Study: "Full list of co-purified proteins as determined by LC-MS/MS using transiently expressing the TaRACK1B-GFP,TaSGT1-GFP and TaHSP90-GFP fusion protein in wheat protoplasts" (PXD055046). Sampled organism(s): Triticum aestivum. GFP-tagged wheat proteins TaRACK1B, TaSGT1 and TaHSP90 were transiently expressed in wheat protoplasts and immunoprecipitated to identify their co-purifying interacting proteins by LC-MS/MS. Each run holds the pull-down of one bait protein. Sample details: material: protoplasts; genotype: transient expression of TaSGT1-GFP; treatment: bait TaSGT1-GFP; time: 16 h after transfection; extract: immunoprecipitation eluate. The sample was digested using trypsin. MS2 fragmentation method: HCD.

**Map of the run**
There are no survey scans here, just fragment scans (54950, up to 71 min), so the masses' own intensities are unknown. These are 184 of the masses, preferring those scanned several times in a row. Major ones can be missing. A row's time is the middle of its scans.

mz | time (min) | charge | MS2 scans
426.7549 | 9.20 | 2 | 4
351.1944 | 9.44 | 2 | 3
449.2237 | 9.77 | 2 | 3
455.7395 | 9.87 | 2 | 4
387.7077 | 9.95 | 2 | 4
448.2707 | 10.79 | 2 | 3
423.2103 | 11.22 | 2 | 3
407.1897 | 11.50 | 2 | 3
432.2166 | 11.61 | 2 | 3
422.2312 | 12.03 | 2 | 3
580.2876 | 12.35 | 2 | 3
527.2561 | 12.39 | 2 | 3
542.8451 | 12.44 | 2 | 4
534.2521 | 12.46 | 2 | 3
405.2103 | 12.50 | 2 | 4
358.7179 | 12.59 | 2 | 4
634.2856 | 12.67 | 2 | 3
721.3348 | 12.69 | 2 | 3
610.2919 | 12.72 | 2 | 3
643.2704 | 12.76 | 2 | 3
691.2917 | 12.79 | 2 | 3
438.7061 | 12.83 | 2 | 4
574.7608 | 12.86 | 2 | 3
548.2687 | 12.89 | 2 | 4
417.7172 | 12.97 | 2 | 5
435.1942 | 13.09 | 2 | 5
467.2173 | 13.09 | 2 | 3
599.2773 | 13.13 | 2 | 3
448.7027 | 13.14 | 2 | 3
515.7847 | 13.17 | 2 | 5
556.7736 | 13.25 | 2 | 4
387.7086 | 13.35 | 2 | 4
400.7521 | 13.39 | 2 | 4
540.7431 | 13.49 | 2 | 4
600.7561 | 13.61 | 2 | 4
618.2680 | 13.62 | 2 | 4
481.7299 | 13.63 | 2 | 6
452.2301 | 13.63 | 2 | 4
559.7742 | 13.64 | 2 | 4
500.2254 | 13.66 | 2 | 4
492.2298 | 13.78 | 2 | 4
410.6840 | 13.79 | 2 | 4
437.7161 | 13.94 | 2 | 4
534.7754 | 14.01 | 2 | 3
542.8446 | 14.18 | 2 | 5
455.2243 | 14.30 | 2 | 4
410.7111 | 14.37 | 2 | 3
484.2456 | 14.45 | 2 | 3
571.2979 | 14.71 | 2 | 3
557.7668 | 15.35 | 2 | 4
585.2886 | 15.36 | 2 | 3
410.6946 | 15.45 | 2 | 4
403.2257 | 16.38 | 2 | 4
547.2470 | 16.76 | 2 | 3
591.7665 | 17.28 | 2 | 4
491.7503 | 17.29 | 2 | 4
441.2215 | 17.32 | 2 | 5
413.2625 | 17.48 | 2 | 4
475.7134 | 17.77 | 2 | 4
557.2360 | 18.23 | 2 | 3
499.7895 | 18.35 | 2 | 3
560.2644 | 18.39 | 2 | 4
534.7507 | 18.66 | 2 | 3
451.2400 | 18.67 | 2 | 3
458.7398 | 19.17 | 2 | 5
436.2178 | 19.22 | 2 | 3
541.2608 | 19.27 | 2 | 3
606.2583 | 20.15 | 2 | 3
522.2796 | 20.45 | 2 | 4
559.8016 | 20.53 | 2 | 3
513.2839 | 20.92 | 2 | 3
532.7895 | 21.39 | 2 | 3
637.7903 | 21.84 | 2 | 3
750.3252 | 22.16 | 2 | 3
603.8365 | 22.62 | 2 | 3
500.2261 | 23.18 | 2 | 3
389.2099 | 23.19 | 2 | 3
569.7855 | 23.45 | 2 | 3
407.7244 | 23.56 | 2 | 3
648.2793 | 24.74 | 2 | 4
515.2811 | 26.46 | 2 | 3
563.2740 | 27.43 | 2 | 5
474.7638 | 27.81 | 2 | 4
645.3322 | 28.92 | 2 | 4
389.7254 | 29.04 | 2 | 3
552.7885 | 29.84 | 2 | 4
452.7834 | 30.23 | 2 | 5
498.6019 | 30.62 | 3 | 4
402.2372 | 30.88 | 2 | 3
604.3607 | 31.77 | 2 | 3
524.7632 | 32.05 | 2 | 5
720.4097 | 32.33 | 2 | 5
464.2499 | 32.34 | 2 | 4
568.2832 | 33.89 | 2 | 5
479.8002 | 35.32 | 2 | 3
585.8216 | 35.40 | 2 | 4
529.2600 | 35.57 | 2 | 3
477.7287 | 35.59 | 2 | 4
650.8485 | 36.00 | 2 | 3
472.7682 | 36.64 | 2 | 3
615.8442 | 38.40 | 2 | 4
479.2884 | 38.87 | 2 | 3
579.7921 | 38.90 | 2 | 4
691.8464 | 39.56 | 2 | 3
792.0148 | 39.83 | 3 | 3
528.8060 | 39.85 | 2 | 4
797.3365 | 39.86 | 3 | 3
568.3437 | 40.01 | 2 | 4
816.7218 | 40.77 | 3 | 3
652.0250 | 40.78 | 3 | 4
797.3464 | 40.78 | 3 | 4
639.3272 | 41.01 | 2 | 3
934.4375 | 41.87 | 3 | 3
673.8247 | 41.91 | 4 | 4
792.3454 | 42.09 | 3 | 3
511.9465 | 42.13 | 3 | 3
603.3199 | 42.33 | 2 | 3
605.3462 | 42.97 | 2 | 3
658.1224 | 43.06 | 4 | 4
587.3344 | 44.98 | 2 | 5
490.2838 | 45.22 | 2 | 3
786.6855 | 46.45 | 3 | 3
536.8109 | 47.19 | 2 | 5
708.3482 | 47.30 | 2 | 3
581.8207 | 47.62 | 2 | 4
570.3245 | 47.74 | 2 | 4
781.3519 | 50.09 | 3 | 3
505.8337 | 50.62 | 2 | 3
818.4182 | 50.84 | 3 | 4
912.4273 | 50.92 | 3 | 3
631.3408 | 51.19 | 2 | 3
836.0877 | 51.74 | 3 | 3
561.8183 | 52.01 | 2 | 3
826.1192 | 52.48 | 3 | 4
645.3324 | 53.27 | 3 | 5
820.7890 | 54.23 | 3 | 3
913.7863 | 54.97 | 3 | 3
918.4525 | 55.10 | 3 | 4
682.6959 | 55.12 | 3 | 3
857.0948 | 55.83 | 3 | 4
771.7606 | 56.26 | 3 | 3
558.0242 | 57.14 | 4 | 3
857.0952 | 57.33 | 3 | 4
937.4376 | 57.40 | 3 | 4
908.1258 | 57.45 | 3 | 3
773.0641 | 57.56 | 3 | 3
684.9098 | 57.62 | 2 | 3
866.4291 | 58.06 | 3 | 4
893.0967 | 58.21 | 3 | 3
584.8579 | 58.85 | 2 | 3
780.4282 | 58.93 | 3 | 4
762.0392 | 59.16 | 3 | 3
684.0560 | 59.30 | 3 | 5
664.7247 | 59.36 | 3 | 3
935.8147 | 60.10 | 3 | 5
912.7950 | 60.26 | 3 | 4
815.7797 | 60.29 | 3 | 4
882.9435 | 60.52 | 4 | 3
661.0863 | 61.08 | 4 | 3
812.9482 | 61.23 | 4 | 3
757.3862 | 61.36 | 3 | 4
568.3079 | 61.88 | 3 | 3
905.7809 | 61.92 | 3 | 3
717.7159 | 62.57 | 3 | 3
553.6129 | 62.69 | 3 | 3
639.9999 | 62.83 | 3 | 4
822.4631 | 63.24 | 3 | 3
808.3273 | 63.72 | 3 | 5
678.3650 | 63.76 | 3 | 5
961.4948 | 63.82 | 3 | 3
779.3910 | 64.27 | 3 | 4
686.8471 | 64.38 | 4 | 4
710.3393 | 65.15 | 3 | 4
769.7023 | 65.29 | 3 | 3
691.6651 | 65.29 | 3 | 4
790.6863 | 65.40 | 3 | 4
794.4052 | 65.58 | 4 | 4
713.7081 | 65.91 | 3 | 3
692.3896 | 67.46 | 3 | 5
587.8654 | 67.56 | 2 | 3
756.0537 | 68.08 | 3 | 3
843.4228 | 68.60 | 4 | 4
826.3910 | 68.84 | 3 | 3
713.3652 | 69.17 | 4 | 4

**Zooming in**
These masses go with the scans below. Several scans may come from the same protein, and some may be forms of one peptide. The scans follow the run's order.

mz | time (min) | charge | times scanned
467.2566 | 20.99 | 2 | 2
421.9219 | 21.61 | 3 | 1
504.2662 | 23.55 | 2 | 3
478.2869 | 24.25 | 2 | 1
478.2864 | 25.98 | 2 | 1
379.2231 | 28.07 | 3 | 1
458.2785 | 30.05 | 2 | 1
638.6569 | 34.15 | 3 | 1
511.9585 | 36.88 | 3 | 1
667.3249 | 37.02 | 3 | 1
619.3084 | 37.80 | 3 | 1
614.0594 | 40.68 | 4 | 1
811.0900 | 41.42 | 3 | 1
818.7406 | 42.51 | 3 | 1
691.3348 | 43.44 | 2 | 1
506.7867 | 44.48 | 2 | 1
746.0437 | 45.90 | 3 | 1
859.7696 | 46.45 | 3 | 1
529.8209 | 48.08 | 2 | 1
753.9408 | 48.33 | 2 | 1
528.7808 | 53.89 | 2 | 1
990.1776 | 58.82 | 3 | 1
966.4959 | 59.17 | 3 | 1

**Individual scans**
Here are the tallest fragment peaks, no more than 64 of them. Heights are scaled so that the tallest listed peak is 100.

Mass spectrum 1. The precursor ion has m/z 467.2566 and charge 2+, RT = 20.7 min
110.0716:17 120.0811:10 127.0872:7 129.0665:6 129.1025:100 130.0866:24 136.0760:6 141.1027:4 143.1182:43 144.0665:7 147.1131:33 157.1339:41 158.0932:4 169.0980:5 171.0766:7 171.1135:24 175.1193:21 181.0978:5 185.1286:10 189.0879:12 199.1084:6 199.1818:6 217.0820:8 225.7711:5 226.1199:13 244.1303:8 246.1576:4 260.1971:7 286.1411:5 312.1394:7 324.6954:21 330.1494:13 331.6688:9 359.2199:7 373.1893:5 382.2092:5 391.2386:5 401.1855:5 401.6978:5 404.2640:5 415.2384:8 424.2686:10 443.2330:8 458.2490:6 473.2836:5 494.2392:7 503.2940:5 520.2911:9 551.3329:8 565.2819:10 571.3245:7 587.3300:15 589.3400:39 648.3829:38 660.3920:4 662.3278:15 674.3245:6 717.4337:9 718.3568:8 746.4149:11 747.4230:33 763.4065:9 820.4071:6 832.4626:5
Labelled peaks:
147.11  y(1) +K
260.20  y(2) +I
391.24  y(3) +M
589.34  y(5) +PT
717.43  y(6) +K
359.22  y(6)++
832.46  y(7) +D
217.08  b(2) +TD
674.32  b(6)
129.10  y(1)-H2O
130.09  y(1)-NH3
571.32  y(5)-H2O
189.09  a(2)
458.25  precursor-H2O++
312.14  internal-PTM-H2O
330.15  internal-PTM
443.23  internal-PTMI
Matches:
1. TDKPTMIK (confident)

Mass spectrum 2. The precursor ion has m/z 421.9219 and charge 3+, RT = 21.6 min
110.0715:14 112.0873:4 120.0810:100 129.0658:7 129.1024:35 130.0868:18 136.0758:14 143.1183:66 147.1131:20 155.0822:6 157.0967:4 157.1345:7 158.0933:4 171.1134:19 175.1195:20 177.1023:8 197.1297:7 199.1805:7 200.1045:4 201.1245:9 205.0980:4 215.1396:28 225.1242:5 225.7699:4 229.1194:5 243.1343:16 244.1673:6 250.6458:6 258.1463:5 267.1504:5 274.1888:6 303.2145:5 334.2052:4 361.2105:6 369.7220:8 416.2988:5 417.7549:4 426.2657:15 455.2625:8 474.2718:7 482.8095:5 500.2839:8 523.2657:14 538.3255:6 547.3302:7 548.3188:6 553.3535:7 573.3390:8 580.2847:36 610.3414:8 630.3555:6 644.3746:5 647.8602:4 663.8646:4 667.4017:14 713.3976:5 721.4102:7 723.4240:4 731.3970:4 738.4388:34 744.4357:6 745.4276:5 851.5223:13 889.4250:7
Labelled peaks:
147.11  y(1) +K
303.21  y(2) +R
416.30  y(3) +L
553.35  y(4) +H
667.40  y(5) +N
334.21  y(5)++
738.44  y(6) +A
369.72  y(6)++
851.52  y(7) +I
426.27  y(7)++
482.81  y(8)++ +L
547.33  y(9)++ +E
171.11  b(2) +AV
129.10  y(1)-H2O
130.09  y(1)-NH3
721.41  y(6)-NH3
361.21  y(6)-NH3++
417.75  y(7)-NH3++
538.33  y(9)-H2O++
143.12  a(2)
110.07  H immonium
112.09  R-NH3 immonium
Matches:
1. AVELIANHLRK (confident)
Protein: K Homology domain-containing protein (CFC21_064337, A0A9R1KK23)

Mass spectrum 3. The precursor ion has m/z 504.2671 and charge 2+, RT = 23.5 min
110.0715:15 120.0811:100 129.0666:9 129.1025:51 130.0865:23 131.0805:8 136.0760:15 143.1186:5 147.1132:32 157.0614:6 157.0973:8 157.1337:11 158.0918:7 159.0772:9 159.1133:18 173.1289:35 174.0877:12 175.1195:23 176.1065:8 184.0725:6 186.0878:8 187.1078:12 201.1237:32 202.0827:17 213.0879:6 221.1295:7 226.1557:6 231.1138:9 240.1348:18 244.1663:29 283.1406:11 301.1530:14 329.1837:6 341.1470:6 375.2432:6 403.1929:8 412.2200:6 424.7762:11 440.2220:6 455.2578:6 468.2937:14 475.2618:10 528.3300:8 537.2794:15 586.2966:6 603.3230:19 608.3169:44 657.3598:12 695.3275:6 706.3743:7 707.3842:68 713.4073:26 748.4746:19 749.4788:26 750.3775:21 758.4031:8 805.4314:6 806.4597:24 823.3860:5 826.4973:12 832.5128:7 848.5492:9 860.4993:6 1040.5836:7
Labelled peaks:
175.12  y(1) +R
537.28  y(4) +FQS
608.32  y(5) +A
707.38  y(6) +V
806.46  y(7) +V
202.08  b(2) +NS
301.15  b(3) +V
158.09  y(1)-NH3
184.07  b(2)-H2O
283.14  b(3)-H2O
174.09  a(2)
120.08  F immonium
Matches:
1. NSVVAFQSR (confident)
Protein: Uncharacterized protein (CFC21_050910, A0A9R1G5F5)

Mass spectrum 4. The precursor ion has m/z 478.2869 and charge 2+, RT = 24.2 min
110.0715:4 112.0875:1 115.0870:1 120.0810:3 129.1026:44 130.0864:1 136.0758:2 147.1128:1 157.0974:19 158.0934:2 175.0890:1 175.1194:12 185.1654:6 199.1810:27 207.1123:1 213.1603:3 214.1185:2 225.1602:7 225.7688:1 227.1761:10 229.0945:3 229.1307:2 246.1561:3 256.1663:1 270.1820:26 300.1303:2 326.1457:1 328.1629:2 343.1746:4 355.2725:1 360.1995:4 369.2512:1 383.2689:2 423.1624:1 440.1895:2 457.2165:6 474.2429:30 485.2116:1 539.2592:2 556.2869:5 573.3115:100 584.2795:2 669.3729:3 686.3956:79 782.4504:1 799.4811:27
Labelled peaks:
175.12  y(1) +R
246.16  y(2) +A
360.20  y(3) +N
474.24  y(4) +N
573.31  y(5) +V
686.40  y(6) +I
799.48  y(7) +I
157.10  b(2) +GV
270.18  b(3) +I
383.27  b(4) +I
158.09  y(1)-NH3
229.13  y(2)-NH3
343.17  y(3)-NH3
457.22  y(4)-NH3
556.29  y(5)-NH3
669.37  y(6)-NH3
782.45  y(7)-NH3
129.10  a(2)
355.27  a(4)
185.17  internal-VI-CO
199.18  internal-II-CO
213.16  internal-VI
214.12  internal-VN
227.18  internal-II
229.09  internal-NN
300.13  internal-NNA
328.16  internal-VNN
112.09  R-NH3 immonium
Matches:
1. GVIIVNNAR (possible)
2. GVLIVNNAR (possible)
Protein: Formate dehydrogenase, mitochondrial (CFC21_088910, A0A9R1LC86)

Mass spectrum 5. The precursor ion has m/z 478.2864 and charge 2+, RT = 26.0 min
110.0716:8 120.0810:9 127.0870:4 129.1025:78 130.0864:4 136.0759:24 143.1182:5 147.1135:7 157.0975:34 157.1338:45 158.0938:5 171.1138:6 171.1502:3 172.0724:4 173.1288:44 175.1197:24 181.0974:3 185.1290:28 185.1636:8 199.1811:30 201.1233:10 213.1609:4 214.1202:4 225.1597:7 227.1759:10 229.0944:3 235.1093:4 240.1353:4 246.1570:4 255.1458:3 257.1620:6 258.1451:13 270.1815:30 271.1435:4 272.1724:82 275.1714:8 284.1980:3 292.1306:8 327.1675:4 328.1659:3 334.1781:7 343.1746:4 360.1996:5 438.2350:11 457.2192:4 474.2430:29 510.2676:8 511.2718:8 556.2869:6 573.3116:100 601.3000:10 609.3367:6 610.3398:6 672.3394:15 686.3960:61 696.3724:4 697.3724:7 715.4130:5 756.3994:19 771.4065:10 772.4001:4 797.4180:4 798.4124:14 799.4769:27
Labelled peaks:
175.12  y(1) +R
246.16  y(2) +A
360.20  y(3) +N
474.24  y(4) +N
573.31  y(5) +V
686.40  y(6) +I
799.48  y(7) +I
157.10  b(2) +GV
270.18  b(3) +I
158.09  y(1)-NH3
343.17  y(3)-NH3
457.22  y(4)-NH3
556.29  y(5)-NH3
129.10  a(2)
185.16  internal-VI-CO
199.18  internal-II-CO
213.16  internal-VI
214.12  internal-VN
227.18  internal-II
229.09  internal-NN
Matches:
1. GVIIVNNAR (possible)
2. GVLIVNNAR (possible)
Protein: Formate dehydrogenase, mitochondrial (CFC21_088910, A0A9R1LC86)
Likely co-fragmented peptide: ALVAYYQK [z=2] - y(1) 147.11, b(2) 185.13, y(2) 275.17, b(3) 284.20, y(3) 438.24, y(4) 601.30, y(5) 672.34, y(6) 771.41

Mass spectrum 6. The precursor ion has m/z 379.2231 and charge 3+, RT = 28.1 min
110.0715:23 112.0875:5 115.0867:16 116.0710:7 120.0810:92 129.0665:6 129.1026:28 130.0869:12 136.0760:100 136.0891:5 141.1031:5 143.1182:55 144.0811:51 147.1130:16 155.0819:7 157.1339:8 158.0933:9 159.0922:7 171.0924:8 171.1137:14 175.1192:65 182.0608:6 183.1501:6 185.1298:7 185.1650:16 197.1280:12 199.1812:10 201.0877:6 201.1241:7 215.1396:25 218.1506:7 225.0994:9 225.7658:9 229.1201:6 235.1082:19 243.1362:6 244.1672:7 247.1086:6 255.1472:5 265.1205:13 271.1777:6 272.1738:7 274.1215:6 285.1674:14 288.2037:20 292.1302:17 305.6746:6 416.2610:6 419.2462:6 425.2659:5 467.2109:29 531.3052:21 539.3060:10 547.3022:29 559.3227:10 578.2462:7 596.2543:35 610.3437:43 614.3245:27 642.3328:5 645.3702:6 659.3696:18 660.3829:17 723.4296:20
Relative to scan 2, the neutral mass is about 128.10 Da lighter. Recurring here: that scan's b(2). Moved by the same mass: that scan's y(2) to 175.12 (y(1) here), y(3) to 288.20 (y(2) here), y(4) to 425.27 (y(3) here), y(5) to 539.31 (y(4) here), y(6) to 610.34 (y(5) here).
Labelled peaks:
175.12  y(1) +R
288.20  y(2) +L
425.27  y(3) +H
539.31  y(4) +N
610.34  y(5) +A
305.67  y(5)++
723.43  y(6) +I
171.11  b(2) +AV
158.09  y(1)-NH3
271.18  y(2)-NH3
143.12  a(2)
110.07  H immonium
112.09  R-NH3 immonium
Matches:
1. AVELIANHLR (confident)
Protein: K Homology domain-containing protein (CFC21_064337, A0A9R1KK23)

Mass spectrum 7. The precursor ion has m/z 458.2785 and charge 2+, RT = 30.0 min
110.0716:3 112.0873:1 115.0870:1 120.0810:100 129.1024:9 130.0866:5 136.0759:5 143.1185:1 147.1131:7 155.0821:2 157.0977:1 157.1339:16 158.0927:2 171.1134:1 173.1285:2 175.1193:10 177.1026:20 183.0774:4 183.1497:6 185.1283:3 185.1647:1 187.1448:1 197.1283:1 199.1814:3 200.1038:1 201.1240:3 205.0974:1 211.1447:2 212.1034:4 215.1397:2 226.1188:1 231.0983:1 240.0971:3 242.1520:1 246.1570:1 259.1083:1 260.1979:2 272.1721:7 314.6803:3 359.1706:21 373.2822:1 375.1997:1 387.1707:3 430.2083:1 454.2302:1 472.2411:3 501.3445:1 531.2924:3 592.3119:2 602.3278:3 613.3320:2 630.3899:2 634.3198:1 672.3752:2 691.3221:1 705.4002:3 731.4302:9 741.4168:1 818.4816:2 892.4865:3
Labelled peaks:
147.11  y(1) +K
260.20  y(2) +I
373.28  y(3) +L
501.34  y(4) +Q
630.39  y(5) +E
731.43  y(6) +T
185.13  b(2) +AL
129.10  y(1)-H2O
130.09  y(1)-NH3
157.13  a(2)
Matches:
1. ALTEQLIK (probable)
Protein: Maf-like protein (CFC21_051383, A0A9R1G7Q3)

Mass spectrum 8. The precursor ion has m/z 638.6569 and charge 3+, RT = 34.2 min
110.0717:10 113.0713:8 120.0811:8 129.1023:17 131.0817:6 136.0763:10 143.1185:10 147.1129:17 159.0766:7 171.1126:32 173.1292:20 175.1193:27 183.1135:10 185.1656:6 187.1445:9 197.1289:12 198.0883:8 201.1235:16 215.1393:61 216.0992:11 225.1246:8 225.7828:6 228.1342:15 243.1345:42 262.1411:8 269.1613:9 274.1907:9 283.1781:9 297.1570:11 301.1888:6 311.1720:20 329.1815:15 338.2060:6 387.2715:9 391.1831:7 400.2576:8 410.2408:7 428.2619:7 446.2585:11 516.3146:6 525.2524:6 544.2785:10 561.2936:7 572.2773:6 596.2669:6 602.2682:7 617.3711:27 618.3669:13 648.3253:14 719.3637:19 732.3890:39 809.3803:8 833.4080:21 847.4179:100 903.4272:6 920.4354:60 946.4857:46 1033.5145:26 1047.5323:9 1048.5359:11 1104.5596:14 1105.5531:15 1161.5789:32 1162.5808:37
Labelled peaks: none made
Matches: no confident match
A peptide near this m/z would explain some peaks: LGGTVDDTELVR [z=2] - b(2) 171.11, y(1) 175.12, b(3) 228.13, b(4) 329.18, y(3) 387.27, y(4) 516.31, y(6) 732.39, y(7) 847.42, y(8) 946.49, y(9) 1047.53, y(10) 1104.56, y(11) 1161.58

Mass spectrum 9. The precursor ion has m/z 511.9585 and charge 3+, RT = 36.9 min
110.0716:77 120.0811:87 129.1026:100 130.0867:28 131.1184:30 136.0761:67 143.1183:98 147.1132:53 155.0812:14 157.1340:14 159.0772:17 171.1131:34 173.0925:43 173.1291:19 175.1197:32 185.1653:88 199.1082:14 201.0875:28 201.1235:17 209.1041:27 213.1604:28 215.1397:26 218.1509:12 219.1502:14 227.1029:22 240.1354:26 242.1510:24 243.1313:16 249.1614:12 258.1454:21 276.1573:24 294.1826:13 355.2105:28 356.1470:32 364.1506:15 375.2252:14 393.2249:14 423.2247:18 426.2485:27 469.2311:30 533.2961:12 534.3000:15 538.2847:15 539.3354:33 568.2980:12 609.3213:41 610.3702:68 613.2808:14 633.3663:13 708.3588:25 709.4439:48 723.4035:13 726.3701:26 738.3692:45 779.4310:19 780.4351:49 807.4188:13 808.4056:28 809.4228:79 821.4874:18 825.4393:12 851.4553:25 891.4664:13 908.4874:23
Labelled peaks:
147.11  y(1) +K
218.15  y(2) +A
355.21  y(3) +H
426.25  y(4) +A
539.34  y(5) +L
610.37  y(6) +A
709.44  y(7) +V
258.15  b(2) +EK
613.28  b(5) +PEE
726.37  b(6) +L
825.44  b(7) +V
129.10  y(1)-H2O
130.09  y(1)-NH3
201.12  y(2)-NH3
240.14  b(2)-H2O
708.36  b(6)-H2O
808.41  b(7)-NH3
356.15  internal-PEE
393.22  internal-ALAH
469.23  internal-PEEL
568.30  internal-PEELV
110.07  H immonium
Matches:
1. EKPEELVVALAHAK (confident)
Protein: Maf-like protein (CFC21_051383, A0A9R1G7Q3)

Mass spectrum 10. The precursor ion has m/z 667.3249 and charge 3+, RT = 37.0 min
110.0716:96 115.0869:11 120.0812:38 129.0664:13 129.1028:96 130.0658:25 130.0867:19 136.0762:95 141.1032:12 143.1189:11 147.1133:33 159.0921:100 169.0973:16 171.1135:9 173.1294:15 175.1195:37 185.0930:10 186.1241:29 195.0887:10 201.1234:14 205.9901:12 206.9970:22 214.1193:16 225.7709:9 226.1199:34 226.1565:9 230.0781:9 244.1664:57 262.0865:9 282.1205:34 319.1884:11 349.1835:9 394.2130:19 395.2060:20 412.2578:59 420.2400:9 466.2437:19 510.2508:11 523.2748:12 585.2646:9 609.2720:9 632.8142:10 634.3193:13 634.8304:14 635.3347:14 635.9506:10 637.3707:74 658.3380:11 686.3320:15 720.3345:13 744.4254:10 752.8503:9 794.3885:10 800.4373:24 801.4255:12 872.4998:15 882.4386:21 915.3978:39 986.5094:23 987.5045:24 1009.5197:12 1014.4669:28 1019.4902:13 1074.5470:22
Labelled peaks:
147.11  y(1) +K
244.17  y(2) +P
412.26  y(4) +PA
637.37  y(6) +PQ
319.19  y(6)++
800.44  y(7) +Y
986.51  y(8) +W
282.12  b(3) +SGH
395.21  b(4) +I
466.24  b(5) +A
686.33  b(7) +GY
915.40  b(10) +GGD
1014.47  b(11) +V
129.10  y(1)-H2O
130.09  y(1)-NH3
226.16  y(2)-H2O
794.39  y(15)-H2O++
658.34  a(7)
129.07  internal-AG
141.10  internal-PA-CO
169.10  internal-PA
195.09  internal-GH
226.12  internal-PQ
230.08  internal-GGD
394.21  internal-PQPA
110.07  H immonium
136.08  Y immonium
159.09  W immonium
987.50  y(8) isotope
Matches:
1. SGHIAGYGGDVWYPQPAPK (confident)
Protein: a variant or close relative of Formate dehydrogenase, mitochondrial (CFC21_088910, A0A9R1LC86)

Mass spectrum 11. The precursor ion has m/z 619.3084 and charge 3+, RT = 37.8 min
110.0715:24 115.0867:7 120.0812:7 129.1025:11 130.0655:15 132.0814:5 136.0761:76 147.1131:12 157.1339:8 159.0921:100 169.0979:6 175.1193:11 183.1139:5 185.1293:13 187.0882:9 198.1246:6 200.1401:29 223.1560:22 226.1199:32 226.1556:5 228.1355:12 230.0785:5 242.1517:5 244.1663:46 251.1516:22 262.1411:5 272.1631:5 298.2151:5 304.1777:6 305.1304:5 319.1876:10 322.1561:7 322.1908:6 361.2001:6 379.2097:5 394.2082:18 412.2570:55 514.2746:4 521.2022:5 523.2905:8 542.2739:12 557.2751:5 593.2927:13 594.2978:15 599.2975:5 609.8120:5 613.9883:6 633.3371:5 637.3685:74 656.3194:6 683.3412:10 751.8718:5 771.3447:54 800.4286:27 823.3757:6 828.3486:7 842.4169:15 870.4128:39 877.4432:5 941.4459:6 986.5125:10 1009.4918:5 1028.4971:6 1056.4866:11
Relative to scan 10, this peptide measures about 144.05 Da lighter. The peaks in common include scan 10's y(1), y(2), y(4), y(6), y(6)++, y(7) and y(8). Shifted by that mass: scan 10's b(4) to 251.15 (b(2) here), b(5) to 322.19 (b(3) here), b(7) to 542.27 (b(5) here), b(10) to 771.34 (b(8) here), b(11) to 870.41 (b(9) here).
Labelled peaks:
147.11  y(1) +K
244.17  y(2) +P
412.26  y(4) +PA
637.37  y(6) +PQ
319.19  y(6)++
800.43  y(7) +Y
986.51  y(8) +W
251.15  b(2) +HI
322.19  b(3) +A
379.21  b(4) +G
542.27  b(5) +Y
599.30  b(6) +G
656.32  b(7) +G
771.34  b(8) +D
870.41  b(9) +V
1056.49  b(10) +W
129.10  y(1)-H2O
226.16  y(2)-H2O
523.29  y(5)-NH3
304.18  b(3)-H2O
361.20  b(4)-H2O
223.16  a(2)
842.42  a(9)
1028.50  a(10)
157.13  internal-IA-CO
169.10  internal-PA
185.13  internal-IA
198.12  internal-PQ-CO
226.12  internal-PQ
230.08  internal-GGD
242.15  internal-IAG
394.21  internal-PQPA
110.07  H immonium
136.08  Y immonium
159.09  W immonium
Matches:
1. HIAGYGGDVWYPQPAPK (confident)
Protein: Formate dehydrogenase, mitochondrial (CFC21_088910, A0A9R1LC86)

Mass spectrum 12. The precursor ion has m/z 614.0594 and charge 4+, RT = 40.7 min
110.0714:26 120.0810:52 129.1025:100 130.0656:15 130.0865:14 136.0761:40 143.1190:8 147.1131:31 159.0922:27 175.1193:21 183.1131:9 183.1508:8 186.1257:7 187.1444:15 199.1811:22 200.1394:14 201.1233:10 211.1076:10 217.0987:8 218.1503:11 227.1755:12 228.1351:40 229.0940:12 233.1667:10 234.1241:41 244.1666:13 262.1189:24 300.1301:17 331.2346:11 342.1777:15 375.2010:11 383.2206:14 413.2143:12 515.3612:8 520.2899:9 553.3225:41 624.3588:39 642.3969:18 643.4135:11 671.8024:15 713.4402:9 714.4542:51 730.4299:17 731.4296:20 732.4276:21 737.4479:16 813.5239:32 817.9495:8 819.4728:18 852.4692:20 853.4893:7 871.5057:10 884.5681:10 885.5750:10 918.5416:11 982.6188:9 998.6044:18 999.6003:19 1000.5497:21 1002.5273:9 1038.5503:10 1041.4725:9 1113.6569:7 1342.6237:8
Labelled peaks:
175.12  y(1) +R
553.32  y(5)
624.36  y(6) +A
737.45  y(7) +L
852.47  y(8) +D
1038.55  y(9) +W
262.12  b(2) +NF
375.20  b(3) +L
234.12  a(2)
110.07  H immonium
120.08  F immonium
159.09  W immonium
Matches:
1. NFLPGHHQAINGEWDLAGIAHR (probable)
Protein: Formate dehydrogenase, mitochondrial (CFC21_088910, A0A9R1LC86)
Likely co-fragmented peptide: INNAVAQALLAK [z=2] - y(1) 147.11, y(2) 218.15, b(2) 228.14, y(3) 331.23, b(3) 342.18, b(4) 413.21, y(6) 643.41, y(7) 714.45, y(8) 813.52, y(10) 998.60

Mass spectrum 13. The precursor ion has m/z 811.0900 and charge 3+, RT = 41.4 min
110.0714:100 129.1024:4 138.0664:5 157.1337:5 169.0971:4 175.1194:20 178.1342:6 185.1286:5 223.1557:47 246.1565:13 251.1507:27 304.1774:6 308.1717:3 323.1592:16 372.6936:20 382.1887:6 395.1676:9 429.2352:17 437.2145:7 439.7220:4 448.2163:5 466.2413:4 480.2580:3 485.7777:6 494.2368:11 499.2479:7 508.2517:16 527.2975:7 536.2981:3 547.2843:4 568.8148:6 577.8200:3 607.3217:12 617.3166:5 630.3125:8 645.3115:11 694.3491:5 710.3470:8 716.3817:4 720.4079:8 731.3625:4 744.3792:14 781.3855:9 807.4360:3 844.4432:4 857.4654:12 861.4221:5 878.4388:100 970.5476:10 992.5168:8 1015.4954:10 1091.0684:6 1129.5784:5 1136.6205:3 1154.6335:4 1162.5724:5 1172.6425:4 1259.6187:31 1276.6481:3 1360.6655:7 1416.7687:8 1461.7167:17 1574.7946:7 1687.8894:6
Labelled peaks:
175.12  y(1) +R
448.22  y(4) +SAD
547.28  y(5) +V
710.35  y(6) +Y
781.39  y(7) +A
878.44  y(8) +P
439.72  y(8)++
1015.50  y(9) +H
1162.57  y(10) +F
1259.62  y(11) +P
630.31  y(11)++
1360.67  y(12) +T
1461.72  y(13) +T
731.36  y(13)++
1574.79  y(14) +I
1687.89  y(15) +L
844.44  y(15)++
1091.07  y(20)++
251.15  b(2) +HI
437.21  b(4) +AD
508.25  b(5) +A
645.31  b(6) +H
323.16  b(6)++
744.38  b(7) +V
372.69  b(7)++
857.47  b(8) +L
429.24  b(8)++
970.55  b(9) +I
485.78  b(9)++
536.30  b(10)++ +T
1172.64  b(11) +T
1416.77  b(13) +PF
382.19  y(7)-H2O++
499.25  y(9)-H2O++
304.18  b(3)-H2O
527.30  b(10)-H2O++
1154.63  b(11)-H2O
577.82  b(11)-H2O++
223.16  a(2)
480.26  a(5)
617.32  a(6)
716.38  a(7)
157.13  internal-IA-CO
169.10  internal-PA
185.13  internal-IA
308.17  internal-AHV
395.17  internal-ADAH
110.07  H immonium
Matches:
1. HIADAHVLITTPFHPAYVSADR (confident)
Protein: Formate dehydrogenase, mitochondrial (CFC21_088910, A0A9R1LC86)

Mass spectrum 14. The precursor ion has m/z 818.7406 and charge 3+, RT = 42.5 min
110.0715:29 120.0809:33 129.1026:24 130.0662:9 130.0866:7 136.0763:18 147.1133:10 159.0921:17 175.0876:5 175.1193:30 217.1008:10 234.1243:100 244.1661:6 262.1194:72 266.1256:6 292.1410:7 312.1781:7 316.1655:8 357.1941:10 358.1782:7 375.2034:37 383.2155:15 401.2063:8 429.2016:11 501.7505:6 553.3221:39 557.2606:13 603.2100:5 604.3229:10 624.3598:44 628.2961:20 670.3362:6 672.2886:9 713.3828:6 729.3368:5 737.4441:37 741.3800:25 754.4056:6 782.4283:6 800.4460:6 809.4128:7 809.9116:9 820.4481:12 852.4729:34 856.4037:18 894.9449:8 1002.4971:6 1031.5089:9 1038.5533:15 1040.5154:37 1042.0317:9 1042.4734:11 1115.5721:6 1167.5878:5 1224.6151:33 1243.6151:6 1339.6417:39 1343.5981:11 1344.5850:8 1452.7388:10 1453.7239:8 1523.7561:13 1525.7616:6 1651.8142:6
Against scan 12, the neutral mass is about 0.99 Da heavier. Shared peaks include that scan's b(2), b(3), y(1), y(5), y(6), y(7), y(8) and y(9).
Labelled peaks:
175.12  y(1) +R
312.18  y(2) +H
383.22  y(3) +A
553.32  y(5) +GI
624.36  y(6) +A
737.44  y(7) +L
852.47  y(8) +D
1038.55  y(9) +W
1167.59  y(10) +E
1224.62  y(11) +G
1339.64  y(12) +N[+0.9840]
1452.74  y(13) +I
1523.76  y(14) +A
1651.81  y(15) +Q
894.94  y(16)++ +H
1040.52  y(19)++ +PGH
262.12  b(2) +NF
375.20  b(3) +L
1002.50  b(9)
501.75  b(9)++
1115.57  b(10) +I
1031.51  y(19)-H2O++
357.19  b(3)-H2O
358.18  b(3)-NH3
234.12  a(2)
266.13  internal-HQ
292.14  internal-PGH
429.20  internal-PGHH
557.26  internal-PGHHQ
628.30  internal-PGHHQA
110.07  H immonium
120.08  F immonium
159.09  W immonium
Matches:
1. NFLPGHHQAIN[+0.9840]GEWDLAGIAHR (confident)
Protein: Formate dehydrogenase, mitochondrial (CFC21_088910, A0A9R1LC86)

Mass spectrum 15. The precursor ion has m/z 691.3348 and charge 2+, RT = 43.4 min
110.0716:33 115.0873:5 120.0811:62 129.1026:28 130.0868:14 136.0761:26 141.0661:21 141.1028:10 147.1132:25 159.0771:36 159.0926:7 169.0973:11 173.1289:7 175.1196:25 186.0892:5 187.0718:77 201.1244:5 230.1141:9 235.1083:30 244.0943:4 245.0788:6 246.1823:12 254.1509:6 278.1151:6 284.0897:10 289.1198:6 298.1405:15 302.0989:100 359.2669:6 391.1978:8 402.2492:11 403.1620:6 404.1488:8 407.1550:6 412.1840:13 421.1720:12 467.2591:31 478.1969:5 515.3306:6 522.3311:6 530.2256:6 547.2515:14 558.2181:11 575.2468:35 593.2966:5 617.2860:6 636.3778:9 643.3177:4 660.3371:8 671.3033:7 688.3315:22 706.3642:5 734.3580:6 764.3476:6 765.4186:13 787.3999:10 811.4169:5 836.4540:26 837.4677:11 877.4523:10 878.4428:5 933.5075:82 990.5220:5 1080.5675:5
Labelled peaks:
147.11  y(1) +K
246.18  y(2) +V
359.27  y(3) +I
522.33  y(4) +Y
636.38  y(5) +N
765.42  y(6) +E
836.45  y(7) +A
933.51  y(8) +P
467.26  y(8)++
1080.57  y(9) +F
187.07  b(2) +GE
302.10  b(3) +D
129.10  y(1)-H2O
130.09  y(1)-NH3
284.09  b(3)-H2O
159.08  a(2)
141.10  internal-PA-CO
169.10  internal-PA
244.09  internal-EN
245.08  internal-ED
278.12  internal-NY
298.14  internal-PAE
391.20  internal-NYI
407.16  internal-ENY
412.18  internal-PAEN
478.20  internal-AENY
575.25  internal-PAENY
688.33  internal-PAENYI
120.08  F immonium
136.08  Y immonium
Matches:
1. GEDFPAENYIVK (confident)
Protein: a variant or close relative of Formate dehydrogenase, mitochondrial (CFC21_088910, A0A9R1LC86)

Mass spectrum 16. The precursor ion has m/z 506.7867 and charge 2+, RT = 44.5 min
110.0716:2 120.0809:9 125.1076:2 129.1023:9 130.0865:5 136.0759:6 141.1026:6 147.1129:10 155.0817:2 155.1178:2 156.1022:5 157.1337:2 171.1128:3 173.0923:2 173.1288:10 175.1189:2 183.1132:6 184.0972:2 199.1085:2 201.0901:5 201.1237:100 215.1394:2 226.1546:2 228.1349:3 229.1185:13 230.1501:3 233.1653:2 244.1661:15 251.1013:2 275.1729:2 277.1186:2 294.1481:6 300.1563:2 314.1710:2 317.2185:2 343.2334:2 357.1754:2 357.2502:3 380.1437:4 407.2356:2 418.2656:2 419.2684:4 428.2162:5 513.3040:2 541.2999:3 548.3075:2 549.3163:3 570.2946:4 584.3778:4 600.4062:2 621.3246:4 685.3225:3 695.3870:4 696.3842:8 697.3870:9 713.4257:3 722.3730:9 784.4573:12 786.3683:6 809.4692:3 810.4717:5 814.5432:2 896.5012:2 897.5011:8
Labelled peaks:
147.11  y(1) +K
244.17  y(2) +P
357.25  y(3) +L
584.38  y(5) +LN
713.43  y(6) +E
784.46  y(7) +A
229.12  b(2) +DI
300.16  b(3) +A
129.10  y(1)-H2O
130.09  y(1)-NH3
226.15  y(2)-H2O
201.12  a(2)
228.13  internal-LN
314.17  internal-IAE
357.18  internal-ELN
428.22  internal-AELN
Matches:
1. DIAELNLPK (confident)
Protein: RUB1-conjugating enzyme (Q7XYE8)

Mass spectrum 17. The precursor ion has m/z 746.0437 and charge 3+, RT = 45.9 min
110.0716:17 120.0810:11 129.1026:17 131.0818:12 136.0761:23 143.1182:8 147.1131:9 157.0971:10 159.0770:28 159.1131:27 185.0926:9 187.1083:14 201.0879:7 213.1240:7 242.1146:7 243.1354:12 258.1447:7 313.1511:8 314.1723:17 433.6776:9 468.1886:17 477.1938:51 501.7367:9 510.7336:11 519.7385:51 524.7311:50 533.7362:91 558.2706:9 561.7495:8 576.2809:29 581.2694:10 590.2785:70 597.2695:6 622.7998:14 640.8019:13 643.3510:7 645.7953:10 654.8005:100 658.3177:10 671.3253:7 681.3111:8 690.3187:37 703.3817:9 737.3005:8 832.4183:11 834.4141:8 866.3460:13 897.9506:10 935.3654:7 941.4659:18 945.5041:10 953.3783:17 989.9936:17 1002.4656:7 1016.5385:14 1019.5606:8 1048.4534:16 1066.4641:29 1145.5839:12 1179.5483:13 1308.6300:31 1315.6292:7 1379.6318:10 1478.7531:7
Labelled peaks:
147.11  y(1) +K
703.38  y(6)
832.42  y(7) +E
945.50  y(8) +L
1016.54  y(9) +A
1145.58  y(10) +E
1478.75  y(13) +GIY
897.95  y(17)++
941.47  y(18)++ +S
989.99  y(19)++ +P
159.08  b(2) +SA
258.14  b(3) +V
129.10  y(1)-H2O
131.08  a(2)
242.11  internal-PSG
313.15  internal-PSGA
314.17  internal-EAL
136.08  Y immonium
Matches:
1. SAVPSGASTGIYEALELRDGDK (confident)

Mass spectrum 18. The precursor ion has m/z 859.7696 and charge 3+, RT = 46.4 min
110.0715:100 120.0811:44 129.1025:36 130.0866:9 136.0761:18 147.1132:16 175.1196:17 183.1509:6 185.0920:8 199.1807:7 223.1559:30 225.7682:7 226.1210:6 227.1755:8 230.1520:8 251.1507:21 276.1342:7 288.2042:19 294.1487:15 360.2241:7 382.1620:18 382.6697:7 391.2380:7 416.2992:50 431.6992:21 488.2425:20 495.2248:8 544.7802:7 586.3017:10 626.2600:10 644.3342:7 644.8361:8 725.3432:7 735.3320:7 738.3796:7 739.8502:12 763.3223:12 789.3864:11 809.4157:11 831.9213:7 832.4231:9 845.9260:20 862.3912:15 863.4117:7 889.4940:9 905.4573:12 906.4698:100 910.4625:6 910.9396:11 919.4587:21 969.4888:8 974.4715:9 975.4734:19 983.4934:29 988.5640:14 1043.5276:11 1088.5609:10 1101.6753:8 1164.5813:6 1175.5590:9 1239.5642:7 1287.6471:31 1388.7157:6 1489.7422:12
Labelled peaks:
175.12  y(1) +R
738.38  y(6)
809.42  y(7) +A
906.47  y(8) +P
1043.53  y(9) +H
1287.65  y(11) +PF
644.33  y(11)++
1388.72  y(12) +T
1489.74  y(13) +T
251.15  b(2) +HI
495.22  b(4) +ED
626.26  b(5) +M
763.32  b(6) +H
382.16  b(6)++
862.39  b(7) +V
431.70  b(7)++
975.47  b(8) +L
488.24  b(8)++
1088.56  b(9) +I
544.78  b(9)++
586.30  b(10)-H2O++
223.16  a(2)
199.18  internal-LI-CO
227.18  internal-LI
110.07  H immonium
120.08  F immonium
136.08  Y immonium
644.84  y(11)++ isotope
Matches:
1. HIEDMHVLITTPFHPAYVTAER (confident)
Protein: a variant or close relative of Formate dehydrogenase, mitochondrial (CFC21_088910, A0A9R1LC86)

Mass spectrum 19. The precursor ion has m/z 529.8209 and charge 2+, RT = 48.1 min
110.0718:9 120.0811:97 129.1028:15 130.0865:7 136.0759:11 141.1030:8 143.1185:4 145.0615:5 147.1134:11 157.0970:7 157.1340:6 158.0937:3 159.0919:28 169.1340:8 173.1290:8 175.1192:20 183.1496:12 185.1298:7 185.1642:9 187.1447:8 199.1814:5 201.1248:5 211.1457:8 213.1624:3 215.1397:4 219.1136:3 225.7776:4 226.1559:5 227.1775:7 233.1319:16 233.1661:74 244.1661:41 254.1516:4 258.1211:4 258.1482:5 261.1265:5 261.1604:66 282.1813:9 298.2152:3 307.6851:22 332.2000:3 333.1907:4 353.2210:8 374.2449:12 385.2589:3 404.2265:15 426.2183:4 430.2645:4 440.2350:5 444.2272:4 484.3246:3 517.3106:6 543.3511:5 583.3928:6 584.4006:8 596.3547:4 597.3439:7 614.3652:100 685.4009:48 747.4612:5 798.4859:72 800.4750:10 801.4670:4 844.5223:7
Labelled peaks:
175.12  y(1) +R
333.19  y(3) +AS
404.23  y(4) +A
517.31  y(5) +I
614.37  y(6) +P
307.69  y(6)++
685.40  y(7) +A
798.49  y(8) +L
261.16  b(2) +FL
374.24  b(3) +L
158.09  y(1)-NH3
596.35  y(6)-H2O
233.17  a(2)
157.13  internal-LA-CO
183.15  internal-PI-CO
185.13  internal-LA
199.18  internal-LL-CO
211.15  internal-PI
227.18  internal-LL
282.18  internal-LAP
298.22  internal-LLA
353.22  internal-APIA
120.08  F immonium
Matches:
1. FLLAPIAASR (confident)
Protein: Uncharacterized protein (CFC21_050910, A0A9R1G5F5)

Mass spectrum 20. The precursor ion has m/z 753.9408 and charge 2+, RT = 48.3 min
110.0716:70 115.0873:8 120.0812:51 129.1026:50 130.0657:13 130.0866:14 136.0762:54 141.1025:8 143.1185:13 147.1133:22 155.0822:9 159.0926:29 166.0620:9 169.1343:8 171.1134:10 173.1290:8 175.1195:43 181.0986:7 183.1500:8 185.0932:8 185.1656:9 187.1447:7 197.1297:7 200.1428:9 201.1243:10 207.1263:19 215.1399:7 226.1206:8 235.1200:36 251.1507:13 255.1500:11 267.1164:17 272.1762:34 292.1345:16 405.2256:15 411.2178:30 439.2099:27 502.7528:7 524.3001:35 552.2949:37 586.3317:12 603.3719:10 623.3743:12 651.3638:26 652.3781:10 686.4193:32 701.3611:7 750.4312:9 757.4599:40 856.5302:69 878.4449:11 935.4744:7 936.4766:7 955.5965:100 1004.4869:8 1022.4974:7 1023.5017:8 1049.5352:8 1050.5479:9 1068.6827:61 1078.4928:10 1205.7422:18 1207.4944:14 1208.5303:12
Labelled peaks:
175.12  y(1) +R
686.42  y(6)
757.46  y(7) +A
856.53  y(8) +V
955.60  y(9) +V
1068.68  y(10) +L
1205.74  y(11) +H
603.37  y(11)++
439.21  b(4)
552.29  b(5) +L
651.36  b(6) +V
750.43  b(7) +V
411.22  a(4)
524.30  a(5)
143.12  internal-VA-CO
155.08  internal-GP
171.11  internal-VA
173.13  internal-LS-CO
187.14  internal-TL-CO
197.13  internal-TL-H2O
201.12  internal-LS
207.13  internal-PH-CO
215.14  internal-TL
235.12  internal-PH
251.15  internal-HL
405.23  internal-GPHL
110.07  H immonium
120.08  F immonium
Matches:
1. FGPHLVVAPLSTLR (confident)
Protein: CHD3-type chromatin-remodeling factor PICKLE (LOC123167550, A0A3B6TM49)

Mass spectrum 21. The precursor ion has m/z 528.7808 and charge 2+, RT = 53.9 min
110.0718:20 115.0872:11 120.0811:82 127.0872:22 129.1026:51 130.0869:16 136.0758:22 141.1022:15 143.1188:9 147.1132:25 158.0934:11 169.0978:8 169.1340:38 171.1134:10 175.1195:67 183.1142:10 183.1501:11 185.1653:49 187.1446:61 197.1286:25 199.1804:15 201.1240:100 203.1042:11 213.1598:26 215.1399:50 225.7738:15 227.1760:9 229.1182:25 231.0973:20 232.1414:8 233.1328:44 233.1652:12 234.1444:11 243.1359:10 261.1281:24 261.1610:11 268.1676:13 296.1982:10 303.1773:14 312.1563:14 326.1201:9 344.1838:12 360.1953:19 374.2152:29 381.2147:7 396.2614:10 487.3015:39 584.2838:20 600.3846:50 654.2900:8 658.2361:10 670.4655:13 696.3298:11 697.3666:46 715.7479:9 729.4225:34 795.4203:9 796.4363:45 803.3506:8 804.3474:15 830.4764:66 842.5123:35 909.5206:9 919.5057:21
Labelled peaks:
175.12  y(1) +R
584.28  y(4) +FFD
697.37  y(5) +L
796.44  y(6) +V
909.52  y(7) +L
261.13  b(2) +M[+15.9949]L
360.20  b(3) +V
158.09  y(1)-NH3
197.13  b(2)-CH4SO
296.20  b(3)-CH4SO
233.13  a(2)
120.08  F immonium
Matches:
1. M[+15.9949]LVLFFDR (confident)
Protein: Haloacid dehalogenase-like hydrolase domain-containing protein (CFC21_038643, A0A9R1FCF2)

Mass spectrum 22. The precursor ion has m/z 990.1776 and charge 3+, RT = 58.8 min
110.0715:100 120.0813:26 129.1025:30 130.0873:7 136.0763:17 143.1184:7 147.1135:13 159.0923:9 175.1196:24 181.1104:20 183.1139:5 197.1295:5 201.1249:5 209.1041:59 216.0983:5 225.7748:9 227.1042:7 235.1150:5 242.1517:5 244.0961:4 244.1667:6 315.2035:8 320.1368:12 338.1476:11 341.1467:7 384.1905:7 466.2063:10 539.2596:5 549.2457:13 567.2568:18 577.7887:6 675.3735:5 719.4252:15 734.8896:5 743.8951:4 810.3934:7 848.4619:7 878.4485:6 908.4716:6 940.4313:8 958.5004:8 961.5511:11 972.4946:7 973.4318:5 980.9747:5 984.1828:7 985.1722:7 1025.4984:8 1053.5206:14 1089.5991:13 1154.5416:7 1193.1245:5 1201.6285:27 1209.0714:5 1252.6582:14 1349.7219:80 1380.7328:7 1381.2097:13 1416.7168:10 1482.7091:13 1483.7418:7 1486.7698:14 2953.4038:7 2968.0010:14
Labelled peaks:
175.12  y(1) +R
719.43  y(6)
848.46  y(7) +E
961.55  y(8) +L
1089.60  y(9) +Q
1252.66  y(10) +Y
1349.72  y(11) +P
675.37  y(11)++
1486.77  y(12) +H
743.90  y(12)++
958.50  y(17)++
1201.63  y(21)++
209.10  b(2) +HA
338.15  b(3) +E
466.21  b(4) +Q
567.26  b(5) +T
940.43  b(8) +PEF
1053.52  b(9) +L
1154.54  b(10) +T
577.79  b(10)++
1482.71  b(14)
810.39  b(15)++ +H
734.89  y(12)-H2O++
1193.12  y(21)-NH3++
320.14  b(3)-H2O
549.25  b(5)-H2O
181.11  a(2)
539.26  a(5)
984.18  precursor-H2O+++
216.10  internal-TGG
227.10  internal-PE
242.15  internal-QL
110.07  H immonium
120.08  F immonium
136.08  Y immonium
Matches:
1. HAEQTPEFLTGGTLHPYQLEGLNFLR (probable)
Protein: a variant or close relative of CHD3-type chromatin-remodeling factor PICKLE (LOC123167550, A0A3B6TM49)

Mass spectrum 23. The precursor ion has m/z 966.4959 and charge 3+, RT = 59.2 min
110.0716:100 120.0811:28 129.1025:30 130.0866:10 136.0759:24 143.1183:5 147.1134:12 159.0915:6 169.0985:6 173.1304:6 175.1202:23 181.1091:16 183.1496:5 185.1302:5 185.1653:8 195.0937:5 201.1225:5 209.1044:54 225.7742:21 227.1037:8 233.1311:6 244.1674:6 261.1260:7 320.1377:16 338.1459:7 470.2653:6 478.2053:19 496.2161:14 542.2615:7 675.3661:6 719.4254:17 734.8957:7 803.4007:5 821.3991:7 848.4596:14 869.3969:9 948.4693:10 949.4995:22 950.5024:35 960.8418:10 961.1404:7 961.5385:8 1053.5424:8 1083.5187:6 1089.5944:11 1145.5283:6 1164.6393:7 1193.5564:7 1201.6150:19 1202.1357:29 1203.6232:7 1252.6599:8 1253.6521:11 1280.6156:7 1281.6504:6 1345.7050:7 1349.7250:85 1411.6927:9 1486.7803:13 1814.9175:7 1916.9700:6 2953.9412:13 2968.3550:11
Labelled peaks:
175.12  y(1) +R
719.43  y(6)
848.46  y(7) +E
961.54  y(8) +L
1089.59  y(9) +Q
1252.66  y(10) +Y
1349.73  y(11) +P
675.37  y(11)++
1486.78  y(12) +H
1201.62  y(21)++
209.10  b(2) +HA
338.15  b(3) +E
496.22  b(5) +GT
1083.52  b(10)
542.26  b(10)++
1411.69  b(14)
734.90  y(12)-H2O++
949.50  y(17)-H2O++
320.14  b(3)-H2O
478.21  b(5)-H2O
1280.62  b(13)-H2O
181.11  a(2)
227.10  internal-PE
233.13  internal-PY-CO
261.13  internal-PY
110.07  H immonium
120.08  F immonium
136.08  Y immonium
Matches:
1. HAEGTPEFLTGGTLHPYQLEGLNFLR (probable)
Protein: CHD3-type chromatin-remodeling factor PICKLE (LOC123167550, A0A3B6TM49)

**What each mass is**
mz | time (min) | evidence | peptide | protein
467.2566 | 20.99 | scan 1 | TDKPTMIK | -
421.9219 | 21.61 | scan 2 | AVELIANHLRK | K Homology domain-containing protein (A0A9R1KK23)
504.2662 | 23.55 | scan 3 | NSVVAFQSR | Uncharacterized protein (A0A9R1G5F5)
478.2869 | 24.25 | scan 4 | GVIIVNNAR (I or L uncertain) | Formate dehydrogenase, mitochondrial (A0A9R1LC86)
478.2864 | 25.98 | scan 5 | GVIIVNNAR (I or L uncertain) | Formate dehydrogenase, mitochondrial (A0A9R1LC86)
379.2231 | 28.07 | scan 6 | AVELIANHLR | K Homology domain-containing protein (A0A9R1KK23)
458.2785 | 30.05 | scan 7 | ALTEQLIK | Maf-like protein (A0A9R1G7Q3)
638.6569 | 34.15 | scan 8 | no label | -
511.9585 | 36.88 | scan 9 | EKPEELVVALAHAK | Maf-like protein (A0A9R1G7Q3)
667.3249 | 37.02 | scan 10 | SGHIAGYGGDVWYPQPAPK | a variant or close relative of Formate dehydrogenase, mitochondrial (A0A9R1LC86)
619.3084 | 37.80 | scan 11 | HIAGYGGDVWYPQPAPK | Formate dehydrogenase, mitochondrial (A0A9R1LC86)
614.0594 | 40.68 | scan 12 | NFLPGHHQAINGEWDLAGIAHR | Formate dehydrogenase, mitochondrial (A0A9R1LC86)
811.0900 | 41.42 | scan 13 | HIADAHVLITTPFHPAYVSADR | Formate dehydrogenase, mitochondrial (A0A9R1LC86)
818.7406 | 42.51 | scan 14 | NFLPGHHQAIN[+0.9840]GEWDLAGIAHR | Formate dehydrogenase, mitochondrial (A0A9R1LC86)
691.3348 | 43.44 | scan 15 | GEDFPAENYIVK | a variant or close relative of Formate dehydrogenase, mitochondrial (A0A9R1LC86)
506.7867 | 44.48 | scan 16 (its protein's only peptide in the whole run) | DIAELNLPK | RUB1-conjugating enzyme (Q7XYE8) (rests on one peptide)
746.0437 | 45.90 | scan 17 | SAVPSGASTGIYEALELRDGDK | -
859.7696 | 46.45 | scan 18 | HIEDMHVLITTPFHPAYVTAER | a variant or close relative of Formate dehydrogenase, mitochondrial (A0A9R1LC86)
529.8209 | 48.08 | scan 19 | FLLAPIAASR | Uncharacterized protein (A0A9R1G5F5)
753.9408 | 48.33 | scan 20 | FGPHLVVAPLSTLR | CHD3-type chromatin-remodeling factor PICKLE (A0A3B6TM49)
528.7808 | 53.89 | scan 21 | M[+15.9949]LVLFFDR | Haloacid dehalogenase-like hydrolase domain-containing protein (A0A9R1FCF2)
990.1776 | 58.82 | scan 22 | HAEQTPEFLTGGTLHPYQLEGLNFLR | a variant or close relative of CHD3-type chromatin-remodeling factor PICKLE (A0A3B6TM49)
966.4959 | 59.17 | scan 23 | HAEGTPEFLTGGTLHPYQLEGLNFLR | CHD3-type chromatin-remodeling factor PICKLE (A0A3B6TM49)

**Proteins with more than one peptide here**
- Scans 2 and 6: 2 peptides of K Homology domain-containing protein (CFC21_064337, A0A9R1KK23). These scans cover residues 274-284 of its 520 residues.
- Scans 3 and 19: 2 peptides of Uncharacterized protein (CFC21_050910, A0A9R1G5F5). These scans cover residues 95-104 and 144-152 of its 237 residues.
- Scans 4, 5, 10, 11, 12, 13, 14, 15 and 18: 7 peptides of Formate dehydrogenase, mitochondrial (CFC21_088910, A0A9R1LC86) or of its close relatives.
- Scans 7 and 9: 2 peptides of Maf-like protein (CFC21_051383, A0A9R1G7Q3). These scans cover residues 44-57 and 196-203 of its 209 residues.
- Scans 20, 22 and 23: 3 peptides of CHD3-type chromatin-remodeling factor PICKLE (LOC123167550, A0A3B6TM49) or of its close relatives.